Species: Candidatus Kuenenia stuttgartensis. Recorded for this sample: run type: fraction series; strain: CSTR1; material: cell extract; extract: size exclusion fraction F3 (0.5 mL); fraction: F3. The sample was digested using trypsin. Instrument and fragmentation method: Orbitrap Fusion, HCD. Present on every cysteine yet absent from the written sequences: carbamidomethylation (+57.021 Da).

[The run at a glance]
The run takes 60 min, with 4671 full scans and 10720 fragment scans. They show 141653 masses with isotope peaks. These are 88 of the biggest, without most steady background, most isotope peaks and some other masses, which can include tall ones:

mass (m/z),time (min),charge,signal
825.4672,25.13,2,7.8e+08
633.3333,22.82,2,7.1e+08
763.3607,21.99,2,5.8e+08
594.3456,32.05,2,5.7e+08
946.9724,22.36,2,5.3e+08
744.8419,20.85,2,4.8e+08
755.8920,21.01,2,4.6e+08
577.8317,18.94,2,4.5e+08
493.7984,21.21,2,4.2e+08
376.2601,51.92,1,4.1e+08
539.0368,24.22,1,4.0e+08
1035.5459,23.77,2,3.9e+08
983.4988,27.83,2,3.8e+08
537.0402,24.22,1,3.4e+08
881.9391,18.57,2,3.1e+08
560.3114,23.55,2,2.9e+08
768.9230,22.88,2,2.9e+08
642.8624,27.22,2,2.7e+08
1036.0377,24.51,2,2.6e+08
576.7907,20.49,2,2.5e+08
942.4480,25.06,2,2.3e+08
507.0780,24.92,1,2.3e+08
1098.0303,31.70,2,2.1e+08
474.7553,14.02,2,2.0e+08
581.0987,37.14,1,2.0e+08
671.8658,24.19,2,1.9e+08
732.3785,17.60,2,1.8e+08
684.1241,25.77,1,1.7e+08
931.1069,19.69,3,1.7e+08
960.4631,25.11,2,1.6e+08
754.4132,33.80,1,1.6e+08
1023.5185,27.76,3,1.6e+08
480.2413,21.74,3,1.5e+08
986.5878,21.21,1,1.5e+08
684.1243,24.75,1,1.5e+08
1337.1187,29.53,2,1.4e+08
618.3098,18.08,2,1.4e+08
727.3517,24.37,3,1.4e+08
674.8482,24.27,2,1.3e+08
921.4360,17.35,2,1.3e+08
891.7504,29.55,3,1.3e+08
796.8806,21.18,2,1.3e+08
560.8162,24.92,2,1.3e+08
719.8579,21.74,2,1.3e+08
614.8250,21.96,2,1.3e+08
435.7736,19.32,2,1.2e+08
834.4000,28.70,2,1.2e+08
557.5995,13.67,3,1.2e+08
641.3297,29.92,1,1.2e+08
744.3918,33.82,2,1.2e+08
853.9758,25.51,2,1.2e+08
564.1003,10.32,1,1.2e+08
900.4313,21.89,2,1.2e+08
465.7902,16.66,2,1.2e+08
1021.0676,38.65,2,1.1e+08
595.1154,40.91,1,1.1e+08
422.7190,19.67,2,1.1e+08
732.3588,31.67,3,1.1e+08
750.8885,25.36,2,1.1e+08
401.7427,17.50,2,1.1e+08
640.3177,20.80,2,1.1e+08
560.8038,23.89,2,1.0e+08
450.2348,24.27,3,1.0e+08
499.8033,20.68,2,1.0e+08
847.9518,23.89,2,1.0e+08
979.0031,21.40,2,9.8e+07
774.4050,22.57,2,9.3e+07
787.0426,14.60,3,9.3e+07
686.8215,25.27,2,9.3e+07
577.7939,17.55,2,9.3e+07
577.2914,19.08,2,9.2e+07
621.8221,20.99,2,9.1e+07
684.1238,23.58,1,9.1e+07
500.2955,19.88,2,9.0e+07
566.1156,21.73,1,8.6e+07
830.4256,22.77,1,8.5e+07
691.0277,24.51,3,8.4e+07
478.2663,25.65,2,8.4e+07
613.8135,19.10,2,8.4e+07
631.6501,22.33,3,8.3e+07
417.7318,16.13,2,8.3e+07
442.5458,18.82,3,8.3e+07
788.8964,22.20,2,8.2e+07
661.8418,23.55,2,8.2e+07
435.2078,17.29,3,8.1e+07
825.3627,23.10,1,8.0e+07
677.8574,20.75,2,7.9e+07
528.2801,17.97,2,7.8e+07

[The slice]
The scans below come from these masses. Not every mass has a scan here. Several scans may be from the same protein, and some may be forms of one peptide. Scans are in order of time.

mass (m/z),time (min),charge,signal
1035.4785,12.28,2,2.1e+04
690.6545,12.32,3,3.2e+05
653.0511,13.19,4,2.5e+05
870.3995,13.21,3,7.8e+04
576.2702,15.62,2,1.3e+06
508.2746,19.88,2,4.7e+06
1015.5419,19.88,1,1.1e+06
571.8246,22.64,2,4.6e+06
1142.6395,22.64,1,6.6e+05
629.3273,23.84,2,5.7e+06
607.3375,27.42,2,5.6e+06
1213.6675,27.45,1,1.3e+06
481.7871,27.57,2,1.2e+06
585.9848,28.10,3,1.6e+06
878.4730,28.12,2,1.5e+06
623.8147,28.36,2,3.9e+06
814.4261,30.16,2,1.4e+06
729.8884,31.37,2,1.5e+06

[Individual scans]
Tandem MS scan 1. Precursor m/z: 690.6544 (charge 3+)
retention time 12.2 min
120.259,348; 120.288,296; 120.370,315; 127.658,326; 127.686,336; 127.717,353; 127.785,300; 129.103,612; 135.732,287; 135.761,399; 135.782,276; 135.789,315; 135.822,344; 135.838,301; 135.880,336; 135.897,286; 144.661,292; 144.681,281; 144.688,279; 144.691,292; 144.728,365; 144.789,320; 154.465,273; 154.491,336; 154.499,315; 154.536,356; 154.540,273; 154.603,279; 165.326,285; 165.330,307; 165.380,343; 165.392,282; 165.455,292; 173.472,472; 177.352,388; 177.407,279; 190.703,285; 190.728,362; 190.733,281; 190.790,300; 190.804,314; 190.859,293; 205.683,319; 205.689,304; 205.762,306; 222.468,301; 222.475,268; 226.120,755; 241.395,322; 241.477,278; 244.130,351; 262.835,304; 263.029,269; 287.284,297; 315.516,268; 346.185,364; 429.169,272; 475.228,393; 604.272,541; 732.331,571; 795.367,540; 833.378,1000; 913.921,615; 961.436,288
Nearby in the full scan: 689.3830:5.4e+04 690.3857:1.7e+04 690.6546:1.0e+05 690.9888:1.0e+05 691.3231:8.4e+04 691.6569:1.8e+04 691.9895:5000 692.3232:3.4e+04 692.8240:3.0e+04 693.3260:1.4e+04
Peptide call: DKPPTQQQDAQTQEEGNR [0.90]
From: Uncharacterized protein (KSMBR1_0710, A0A2C9CBY3, Kuenenia stuttgartiensis)
Fragment annotation:
833.378 → y7
226.120 → b2-H2O
913.921 → y16²⁺
732.331 → y6
604.272 → y5
475.228 → y4
346.185 → y3
244.130 → b2
961.436 → y8

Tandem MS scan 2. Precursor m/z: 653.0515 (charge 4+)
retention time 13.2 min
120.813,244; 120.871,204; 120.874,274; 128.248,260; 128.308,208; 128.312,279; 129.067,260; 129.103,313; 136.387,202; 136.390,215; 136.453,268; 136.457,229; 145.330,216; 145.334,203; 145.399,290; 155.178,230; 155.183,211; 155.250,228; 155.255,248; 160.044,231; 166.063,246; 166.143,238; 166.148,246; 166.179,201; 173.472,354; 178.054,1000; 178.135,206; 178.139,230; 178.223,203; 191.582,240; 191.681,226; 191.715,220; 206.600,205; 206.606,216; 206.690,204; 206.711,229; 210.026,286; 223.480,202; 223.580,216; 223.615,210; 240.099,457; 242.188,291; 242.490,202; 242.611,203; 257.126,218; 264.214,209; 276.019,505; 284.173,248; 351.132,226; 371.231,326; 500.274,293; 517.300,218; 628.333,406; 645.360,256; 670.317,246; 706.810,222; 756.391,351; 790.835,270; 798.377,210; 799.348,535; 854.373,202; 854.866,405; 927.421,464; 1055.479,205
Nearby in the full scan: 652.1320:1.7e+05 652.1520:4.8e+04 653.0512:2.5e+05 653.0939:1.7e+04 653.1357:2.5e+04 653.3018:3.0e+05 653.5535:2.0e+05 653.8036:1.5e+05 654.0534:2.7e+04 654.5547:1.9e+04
Peptide call: KLEEQQQQGQDNQQEQEQEHK [0.99]
From: Uncharacterized protein (KSMBR1_0710, A0A2C9CBY3, Kuenenia stuttgartiensis)
Fragment annotation:
799.348 → y13²⁺
927.421 → y7
628.333 → b5
854.866 → y14-NH3²⁺
756.391 → b6
371.231 → b3
129.103 → y1-H2O
500.274 → b4
242.188 → b2
790.835 → y13-NH3²⁺
284.173 → y2
670.317 → y5
706.810 → y11²⁺
798.377 → y6
1055.479 → y8
854.373 → y14-H2O²⁺

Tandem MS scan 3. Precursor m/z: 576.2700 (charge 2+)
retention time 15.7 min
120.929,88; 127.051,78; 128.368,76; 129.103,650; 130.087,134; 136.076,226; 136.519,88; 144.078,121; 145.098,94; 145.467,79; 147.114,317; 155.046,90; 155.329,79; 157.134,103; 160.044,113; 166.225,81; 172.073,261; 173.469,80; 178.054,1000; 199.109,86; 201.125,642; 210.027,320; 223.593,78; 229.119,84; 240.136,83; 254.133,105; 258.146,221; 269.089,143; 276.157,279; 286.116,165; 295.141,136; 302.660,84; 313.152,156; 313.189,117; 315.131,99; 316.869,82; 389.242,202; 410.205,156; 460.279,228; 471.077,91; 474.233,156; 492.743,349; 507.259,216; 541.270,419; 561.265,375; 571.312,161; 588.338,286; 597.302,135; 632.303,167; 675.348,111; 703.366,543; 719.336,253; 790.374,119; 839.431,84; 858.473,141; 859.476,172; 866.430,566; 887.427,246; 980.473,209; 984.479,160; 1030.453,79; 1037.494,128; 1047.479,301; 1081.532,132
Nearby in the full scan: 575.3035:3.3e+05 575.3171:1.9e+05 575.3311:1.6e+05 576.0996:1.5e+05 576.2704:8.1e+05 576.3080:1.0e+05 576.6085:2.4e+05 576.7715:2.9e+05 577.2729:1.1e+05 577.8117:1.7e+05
Peptide call: NGNYDQALEK [0.99]
From: Uncharacterized protein (KSMBR1_0710, A0A2C9CBY3, Kuenenia stuttgartiensis)
Fragment annotation:
129.103 → y1-H2O
866.430 → y7
703.366 → y6
147.114 → y1
588.338 → y5
276.157 → y2
172.073 → b2
460.279 → y4
136.076 → Y immonium
258.146 → y2-H2O
980.473 → y8
389.242 → y3
286.116 → b3
571.312 → y5-NH3
269.089 → b3-NH3
130.087 → y1-NH3
1037.494 → y9
144.078 → a2
313.189 → int QAL
315.131 → int DQA
155.046 → b2-NH3

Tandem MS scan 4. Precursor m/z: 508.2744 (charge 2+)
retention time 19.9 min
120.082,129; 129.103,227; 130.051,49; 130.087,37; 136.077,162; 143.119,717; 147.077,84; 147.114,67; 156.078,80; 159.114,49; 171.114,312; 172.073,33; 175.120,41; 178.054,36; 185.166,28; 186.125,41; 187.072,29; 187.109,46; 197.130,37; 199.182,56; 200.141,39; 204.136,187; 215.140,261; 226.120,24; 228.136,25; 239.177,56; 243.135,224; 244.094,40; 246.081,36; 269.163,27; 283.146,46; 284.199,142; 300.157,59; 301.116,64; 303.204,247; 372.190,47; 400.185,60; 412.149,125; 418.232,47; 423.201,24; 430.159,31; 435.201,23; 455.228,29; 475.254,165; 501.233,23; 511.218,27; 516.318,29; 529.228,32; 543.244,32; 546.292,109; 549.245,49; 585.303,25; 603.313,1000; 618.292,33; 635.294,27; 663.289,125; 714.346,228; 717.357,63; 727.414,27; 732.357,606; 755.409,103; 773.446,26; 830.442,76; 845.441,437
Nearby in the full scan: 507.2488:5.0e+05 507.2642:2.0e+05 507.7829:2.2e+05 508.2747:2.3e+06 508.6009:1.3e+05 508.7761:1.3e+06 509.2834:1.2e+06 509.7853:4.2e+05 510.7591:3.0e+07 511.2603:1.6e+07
Peptide call: GILEGAGDVGK [0.99]
From: AsmA domain-containing protein (KsCSTR_37340, A0A6G7GUW6, Kuenenia stuttgartiensis)
Fragment annotation:
603.313 → y7
143.119 → a2
732.357 → y8
845.441 → y9
171.114 → b2
215.140 → int LE-CO
303.204 → y3
714.346 → y8-H2O
129.103 → y1-H2O
243.135 → int LE
204.136 → y2
475.254 → y5
284.199 → b3
546.292 → y6
147.114 → y1
301.116 → int GAGD
300.157 → int LEG
418.232 → y4
187.109 → y2-NH3
186.125 → y2-H2O
244.094 → int AGD
130.087 → y1-NH3
187.072 → int EG
585.303 → y7-H2O

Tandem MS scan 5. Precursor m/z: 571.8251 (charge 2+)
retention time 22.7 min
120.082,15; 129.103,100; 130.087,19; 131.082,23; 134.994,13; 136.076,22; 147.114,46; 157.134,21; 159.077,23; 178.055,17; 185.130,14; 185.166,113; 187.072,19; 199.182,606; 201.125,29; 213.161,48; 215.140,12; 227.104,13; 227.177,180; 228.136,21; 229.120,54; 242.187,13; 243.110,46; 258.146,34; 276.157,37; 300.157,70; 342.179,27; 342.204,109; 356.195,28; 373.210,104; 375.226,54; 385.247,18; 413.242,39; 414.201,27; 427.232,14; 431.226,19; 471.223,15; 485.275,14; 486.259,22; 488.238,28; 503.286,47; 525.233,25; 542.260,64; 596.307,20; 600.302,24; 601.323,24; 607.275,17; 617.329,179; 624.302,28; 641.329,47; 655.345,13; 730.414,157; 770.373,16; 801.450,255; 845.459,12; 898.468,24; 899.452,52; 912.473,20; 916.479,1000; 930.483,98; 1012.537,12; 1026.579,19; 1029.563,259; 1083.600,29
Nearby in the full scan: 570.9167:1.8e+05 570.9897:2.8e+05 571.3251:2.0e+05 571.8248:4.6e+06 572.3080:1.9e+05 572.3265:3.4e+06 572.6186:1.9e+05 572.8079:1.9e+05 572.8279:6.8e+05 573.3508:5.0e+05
Peptide call: ILDALNQVEK [0.99]
From: Uncharacterized protein (KSMBR1_0710, A0A2C9CBY3, Kuenenia stuttgartiensis)
Fragment annotation:
916.479 → y8
199.182 → a2
1029.563 → y9
801.450 → y7
227.177 → b2
617.329 → y5
730.414 → y6
342.204 → b3
129.103 → y1-H2O
300.157 → int LDA
229.120 → int LD
375.226 → y3
899.452 → y8-NH3
503.286 → y4
243.110 → int NQ
147.114 → y1
413.242 → b4
276.157 → y2
258.146 → y2-H2O
201.125 → int LD-CO
356.195 → int LNQ
414.201 → int DALN
342.179 → int NQV
600.302 → y5-NH3
898.468 → y8-H2O
159.077 → int DA-CO
486.259 → y4-NH3
157.134 → int AL-CO
228.136 → int LN
130.087 → y1-NH3
187.072 → int DA
385.247 → a4
471.223 → int NQVE
185.130 → int AL
485.275 → y4-H2O
427.232 → int ALNQ
1012.537 → y9-NH3

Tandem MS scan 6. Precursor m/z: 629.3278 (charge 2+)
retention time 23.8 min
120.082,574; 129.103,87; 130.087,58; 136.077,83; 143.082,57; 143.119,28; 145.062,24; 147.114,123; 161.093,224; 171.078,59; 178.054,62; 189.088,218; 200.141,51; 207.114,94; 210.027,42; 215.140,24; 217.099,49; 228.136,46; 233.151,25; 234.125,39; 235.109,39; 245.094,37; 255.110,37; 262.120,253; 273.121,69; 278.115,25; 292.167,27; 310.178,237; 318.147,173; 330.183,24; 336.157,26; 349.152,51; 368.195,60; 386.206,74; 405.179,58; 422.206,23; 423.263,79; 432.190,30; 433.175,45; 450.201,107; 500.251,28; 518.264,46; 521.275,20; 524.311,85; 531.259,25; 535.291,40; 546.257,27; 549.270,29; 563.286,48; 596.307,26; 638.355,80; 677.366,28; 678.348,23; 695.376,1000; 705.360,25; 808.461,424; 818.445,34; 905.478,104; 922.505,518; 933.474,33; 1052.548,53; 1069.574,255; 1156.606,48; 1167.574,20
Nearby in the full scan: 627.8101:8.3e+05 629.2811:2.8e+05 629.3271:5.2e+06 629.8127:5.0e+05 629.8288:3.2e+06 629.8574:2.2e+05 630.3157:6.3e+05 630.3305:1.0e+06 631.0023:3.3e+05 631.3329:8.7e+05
Peptide call: TSFNIGNTLYK [0.99]
From: Uncharacterized protein (KSMBR1_0710, A0A2C9CBY3, Kuenenia stuttgartiensis)
Fragment annotation:
695.376 → y6
120.082 → F immonium
922.505 → y8
808.461 → y7
1069.574 → y9
262.120 → int FN
310.178 → y2
161.093 → a2
189.088 → b2
318.147 → b3-H2O
147.114 → y1
450.201 → b4
905.478 → y8-NH3
207.114 → int SF-CO
129.103 → y1-H2O
524.311 → y4
136.077 → Y immonium
638.355 → y5
423.263 → y3
386.206 → int IGNT
273.121 → int GNT
171.078 → b2-H2O
130.087 → y1-NH3
1052.548 → y9-NH3
349.152 → int SFN
200.141 → int NI-CO
217.099 → int SF-H2O
563.286 → b5
1156.606 → y10
228.136 → int NI
433.175 → b4-NH3
535.291 → y9²⁺
234.125 → int FN-CO
235.109 → int SF
255.110 → int GNT-H2O
432.190 → b4-H2O
677.366 → y6-H2O
292.167 → y2-H2O
546.257 → b5-NH3
336.157 → b3
215.140 → int TL
678.348 → y6-NH3
422.206 → a4

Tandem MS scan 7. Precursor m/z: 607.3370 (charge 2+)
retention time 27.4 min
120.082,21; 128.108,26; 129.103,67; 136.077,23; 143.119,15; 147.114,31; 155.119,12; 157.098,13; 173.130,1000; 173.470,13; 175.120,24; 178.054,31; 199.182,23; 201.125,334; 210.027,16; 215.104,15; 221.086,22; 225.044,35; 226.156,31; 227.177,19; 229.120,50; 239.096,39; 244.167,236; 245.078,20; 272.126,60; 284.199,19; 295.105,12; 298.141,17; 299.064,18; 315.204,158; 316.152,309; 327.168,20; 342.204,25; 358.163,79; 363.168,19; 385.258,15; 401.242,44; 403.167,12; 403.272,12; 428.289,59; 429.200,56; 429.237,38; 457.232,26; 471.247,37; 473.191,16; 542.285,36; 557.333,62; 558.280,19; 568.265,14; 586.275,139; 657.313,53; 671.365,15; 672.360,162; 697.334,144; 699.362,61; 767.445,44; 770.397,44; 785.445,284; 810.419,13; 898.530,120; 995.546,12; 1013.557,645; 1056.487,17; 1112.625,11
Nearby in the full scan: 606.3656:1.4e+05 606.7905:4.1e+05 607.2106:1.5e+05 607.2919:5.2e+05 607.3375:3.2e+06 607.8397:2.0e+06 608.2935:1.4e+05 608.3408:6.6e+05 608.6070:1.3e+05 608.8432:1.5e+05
Peptide call: TVDIIDEIAPK [0.99]
From: Uncharacterized protein (KSMBR1_0710, A0A2C9CBY3, Kuenenia stuttgartiensis)
Fragment annotation:
173.130 → a2
1013.557 → y9
201.125 → b2
316.152 → b3
785.445 → y7
244.167 → y2
672.360 → y6
315.204 → y3
898.530 → y8
358.163 → int IDE
129.103 → y1-H2O
557.333 → y5
428.289 → y4
429.200 → int DEIA
229.120 → int DI
401.242 → a4
429.237 → b4
471.247 → int IIDE
226.156 → y2-H2O
147.114 → y1
457.232 → int DIID
342.204 → int DII
199.182 → int II-CO
245.078 → int DE
227.177 → int II
298.141 → b3-H2O
215.104 → int VD
995.546 → y9-H2O
1112.625 → y10

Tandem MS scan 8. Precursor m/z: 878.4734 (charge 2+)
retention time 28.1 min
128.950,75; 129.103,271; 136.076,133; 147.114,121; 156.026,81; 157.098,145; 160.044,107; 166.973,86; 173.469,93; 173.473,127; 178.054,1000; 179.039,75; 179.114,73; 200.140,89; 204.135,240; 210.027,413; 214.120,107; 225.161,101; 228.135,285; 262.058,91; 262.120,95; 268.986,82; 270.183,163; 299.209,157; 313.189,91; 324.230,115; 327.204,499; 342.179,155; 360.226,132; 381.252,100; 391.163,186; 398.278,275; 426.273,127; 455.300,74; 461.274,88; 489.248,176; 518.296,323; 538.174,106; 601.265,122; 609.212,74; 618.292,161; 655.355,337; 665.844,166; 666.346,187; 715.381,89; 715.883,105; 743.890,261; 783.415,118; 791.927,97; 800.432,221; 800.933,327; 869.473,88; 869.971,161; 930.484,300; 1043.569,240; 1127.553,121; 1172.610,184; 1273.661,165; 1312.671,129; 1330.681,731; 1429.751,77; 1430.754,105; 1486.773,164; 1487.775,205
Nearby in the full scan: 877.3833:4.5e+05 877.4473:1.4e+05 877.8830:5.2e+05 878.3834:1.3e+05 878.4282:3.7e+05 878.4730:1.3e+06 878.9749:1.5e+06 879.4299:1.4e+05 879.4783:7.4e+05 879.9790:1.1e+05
Peptide call: GVLGVGTELFQHGTGVGK [0.99]
From: AsmA domain-containing protein (KsCSTR_37340, A0A6G7GUW6, Kuenenia stuttgartiensis)
Fragment annotation:
1330.681 → y13
327.204 → b4
655.355 → y7
800.933 → y16²⁺ 13C
518.296 → y6
930.484 → y9
398.278 → a5
129.103 → a2
743.890 → y15²⁺
1043.569 → y10
204.135 → y2
800.432 → y16²⁺
1487.775 → y15 13C
666.346 → y13²⁺ 13C
1172.610 → y11
665.844 → y13²⁺
1273.661 → y12
1486.773 → y15
270.183 → b3
869.971 → parent-NH3²⁺
299.209 → a4
157.098 → b2
360.226 → y4
1312.671 → y13-H2O
426.273 → b5
147.114 → y1
783.415 → y8
214.120 → int GVG
715.883 → y14²⁺ 13C
1430.754 → y14 13C
715.381 → y14²⁺
869.473 → parent-H2O²⁺
461.274 → y5
1429.751 → y14

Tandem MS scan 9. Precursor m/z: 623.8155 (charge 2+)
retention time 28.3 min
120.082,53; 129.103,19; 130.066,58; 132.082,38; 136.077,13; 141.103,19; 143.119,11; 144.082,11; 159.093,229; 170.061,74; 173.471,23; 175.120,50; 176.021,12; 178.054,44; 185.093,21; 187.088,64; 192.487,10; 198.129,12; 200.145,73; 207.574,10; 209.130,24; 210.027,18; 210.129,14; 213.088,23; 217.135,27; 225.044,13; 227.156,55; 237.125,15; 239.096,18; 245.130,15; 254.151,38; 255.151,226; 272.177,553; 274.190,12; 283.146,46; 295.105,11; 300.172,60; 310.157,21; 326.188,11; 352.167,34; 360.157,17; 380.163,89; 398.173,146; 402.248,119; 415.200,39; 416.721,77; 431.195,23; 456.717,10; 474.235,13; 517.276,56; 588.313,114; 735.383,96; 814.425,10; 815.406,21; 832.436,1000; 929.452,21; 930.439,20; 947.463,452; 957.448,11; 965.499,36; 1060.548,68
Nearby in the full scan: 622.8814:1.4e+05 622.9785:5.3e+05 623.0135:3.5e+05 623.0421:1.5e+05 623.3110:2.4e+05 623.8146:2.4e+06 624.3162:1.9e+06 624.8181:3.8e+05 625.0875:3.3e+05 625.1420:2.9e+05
Peptide call: WIDPFADQVR [0.99]
From: Uncharacterized protein (KSMBR1_0710, A0A2C9CBY3, Kuenenia stuttgartiensis)
Fragment annotation:
832.436 → y7
272.177 → a2
947.463 → y8
159.093 → W immonium
402.248 → y3
588.313 → y5
735.383 → y6
416.721 → y7²⁺
1060.548 → y9
300.172 → b2
517.276 → y4
120.082 → F immonium
175.120 → y1
415.200 → b3
217.135 → int PF-CO
431.195 → int DPFA
213.088 → int DP
929.452 → y8-H2O
185.093 → int DP-CO
815.406 → y7-NH3
930.439 → y8-NH3
360.157 → int DPF
245.130 → int PF
474.235 → y8²⁺
274.190 → y2
814.425 → y7-H2O

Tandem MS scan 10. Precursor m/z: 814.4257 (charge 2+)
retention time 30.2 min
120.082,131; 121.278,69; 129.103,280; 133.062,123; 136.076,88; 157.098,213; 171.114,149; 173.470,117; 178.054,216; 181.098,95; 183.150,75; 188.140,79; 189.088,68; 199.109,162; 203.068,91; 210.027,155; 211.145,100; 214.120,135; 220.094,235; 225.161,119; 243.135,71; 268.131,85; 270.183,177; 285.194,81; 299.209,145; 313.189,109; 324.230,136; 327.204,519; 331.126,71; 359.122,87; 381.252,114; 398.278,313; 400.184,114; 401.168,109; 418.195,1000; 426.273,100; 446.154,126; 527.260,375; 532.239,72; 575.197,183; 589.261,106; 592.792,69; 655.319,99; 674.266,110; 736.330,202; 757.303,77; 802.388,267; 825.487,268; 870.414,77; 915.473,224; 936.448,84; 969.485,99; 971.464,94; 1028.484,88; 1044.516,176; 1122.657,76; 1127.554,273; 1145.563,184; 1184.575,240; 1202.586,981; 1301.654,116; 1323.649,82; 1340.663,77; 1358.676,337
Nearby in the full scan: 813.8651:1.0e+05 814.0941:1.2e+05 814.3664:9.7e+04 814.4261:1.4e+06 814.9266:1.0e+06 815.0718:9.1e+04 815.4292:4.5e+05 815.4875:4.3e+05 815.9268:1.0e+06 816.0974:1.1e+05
Compared with scan 8, this peptide measures about 128.10 Da lighter. The peaks in common include scan 8's b2, b3, b4 and b5. Shifted by that mass: scan 8's y7 to 527.260 (y6 here), y8 to 655.319 (y7 here), y9 to 802.388 (y8 here), y10 to 915.473 (y9 here), y11 to 1044.516 (y10 here).
Peptide call: GVLGVGTELFQHGTGVG [0.99]
From: AsmA domain-containing protein (KsCSTR_37340, A0A6G7GUW6, Kuenenia stuttgartiensis)
Fragment annotation:
1202.586 → y12
327.204 → b4
527.260 → y6
1358.676 → y14
398.278 → a5
129.103 → a2
1127.554 → y11-H2O
802.388 → y8
1184.575 → y12-H2O
915.473 → y9
157.098 → b2
1145.563 → y11
270.183 → b3
1044.516 → y10
171.114 → int LG
299.209 → a4
214.120 → y3-H2O
120.082 → F immonium
1301.654 → y13
426.273 → b5
655.319 → y7
1340.663 → y14-H2O
243.135 → int EL
592.792 → y12-H2O²⁺

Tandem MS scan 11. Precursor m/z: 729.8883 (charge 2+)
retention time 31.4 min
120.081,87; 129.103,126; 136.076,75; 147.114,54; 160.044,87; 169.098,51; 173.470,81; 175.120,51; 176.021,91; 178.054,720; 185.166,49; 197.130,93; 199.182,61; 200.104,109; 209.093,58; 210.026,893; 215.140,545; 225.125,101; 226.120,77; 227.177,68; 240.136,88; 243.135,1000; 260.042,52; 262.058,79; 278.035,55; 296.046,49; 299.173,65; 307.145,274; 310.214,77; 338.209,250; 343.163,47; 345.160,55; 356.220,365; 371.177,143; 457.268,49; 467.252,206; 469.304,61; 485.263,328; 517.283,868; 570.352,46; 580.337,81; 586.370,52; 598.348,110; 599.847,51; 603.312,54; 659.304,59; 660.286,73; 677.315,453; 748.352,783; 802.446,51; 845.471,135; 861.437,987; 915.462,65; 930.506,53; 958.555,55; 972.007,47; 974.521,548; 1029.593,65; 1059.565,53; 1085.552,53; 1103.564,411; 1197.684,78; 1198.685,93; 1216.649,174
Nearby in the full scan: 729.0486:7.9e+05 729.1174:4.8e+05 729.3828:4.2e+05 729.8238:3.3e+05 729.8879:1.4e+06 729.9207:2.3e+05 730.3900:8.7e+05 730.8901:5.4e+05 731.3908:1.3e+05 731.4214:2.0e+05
Peptide call: ELLEILACPLCK [0.99]
From: UPF0434 protein KsCSTR_07630 (KsCSTR_07630, Q1PZI0, Kuenenia stuttgartiensis)
Fragment annotation:
243.135 → b2
861.437 → y7
517.283 → y4
748.352 → y6
974.521 → y8
215.140 → a2
677.315 → y5
1103.564 → y9
356.220 → b3
485.263 → b4
307.145 → y2
338.209 → b3-H2O
467.252 → b4-H2O
1216.649 → y10
371.177 → int CPL
129.103 → y1-H2O
598.348 → b5
225.125 → b2-H2O
580.337 → b5-H2O
660.286 → y5-NH3
227.177 → int LL
199.182 → int LL-CO
469.304 → int LLEI
345.160 → int LAC
147.114 → y1
1085.552 → y9-H2O
457.268 → a4
570.352 → a5

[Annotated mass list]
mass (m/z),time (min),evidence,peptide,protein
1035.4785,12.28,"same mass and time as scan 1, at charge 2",DKPPTQQQDAQTQEEGNR,Uncharacterized protein (A0A2C9CBY3)
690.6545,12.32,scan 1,DKPPTQQQDAQTQEEGNR,Uncharacterized protein (A0A2C9CBY3)
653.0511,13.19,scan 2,KLEEQQQQGQDNQQEQEQEHK,Uncharacterized protein (A0A2C9CBY3)
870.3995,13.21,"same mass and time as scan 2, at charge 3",KLEEQQQQGQDNQQEQEQEHK,Uncharacterized protein (A0A2C9CBY3)
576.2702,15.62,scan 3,NGNYDQALEK,Uncharacterized protein (A0A2C9CBY3)
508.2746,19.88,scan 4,GILEGAGDVGK,AsmA domain-containing protein (A0A6G7GUW6)
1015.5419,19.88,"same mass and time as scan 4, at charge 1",GILEGAGDVGK,AsmA domain-containing protein (A0A6G7GUW6)
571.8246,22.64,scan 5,ILDALNQVEK,Uncharacterized protein (A0A2C9CBY3)
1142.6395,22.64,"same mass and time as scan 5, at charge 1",ILDALNQVEK,Uncharacterized protein (A0A2C9CBY3)
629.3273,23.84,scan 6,TSFNIGNTLYK,Uncharacterized protein (A0A2C9CBY3)
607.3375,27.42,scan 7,TVDIIDEIAPK,Uncharacterized protein (A0A2C9CBY3)
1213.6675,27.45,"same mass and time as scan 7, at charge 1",TVDIIDEIAPK,Uncharacterized protein (A0A2C9CBY3)
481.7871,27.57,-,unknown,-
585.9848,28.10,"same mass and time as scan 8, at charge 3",GVLGVGTELFQHGTGVGK,AsmA domain-containing protein (A0A6G7GUW6)
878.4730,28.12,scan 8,GVLGVGTELFQHGTGVGK,AsmA domain-containing protein (A0A6G7GUW6)
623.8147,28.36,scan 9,WIDPFADQVR,Uncharacterized protein (A0A2C9CBY3)
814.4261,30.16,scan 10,GVLGVGTELFQHGTGVG,AsmA domain-containing protein (A0A6G7GUW6)
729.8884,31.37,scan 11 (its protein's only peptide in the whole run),ELLEILACPLCK,UPF0434 protein KsCSTR_07630 (Q1PZI0) (rests on one peptide)

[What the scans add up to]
- Scans 1, 2, 3, 5, 6, 7 and 9: 7 peptides of Uncharacterized protein (KSMBR1_0710, A0A2C9CBY3, Kuenenia stuttgartiensis). These scans cover residues 17-26, 34-43, 93-103, 117-127, 149-169, 236-253 and 263-272 of its 293 residues.
- Scans 4, 8 and 10: 3 peptides of AsmA domain-containing protein (KsCSTR_37340, A0A6G7GUW6, Kuenenia stuttgartiensis). These scans cover residues 254-282 of its 297 residues.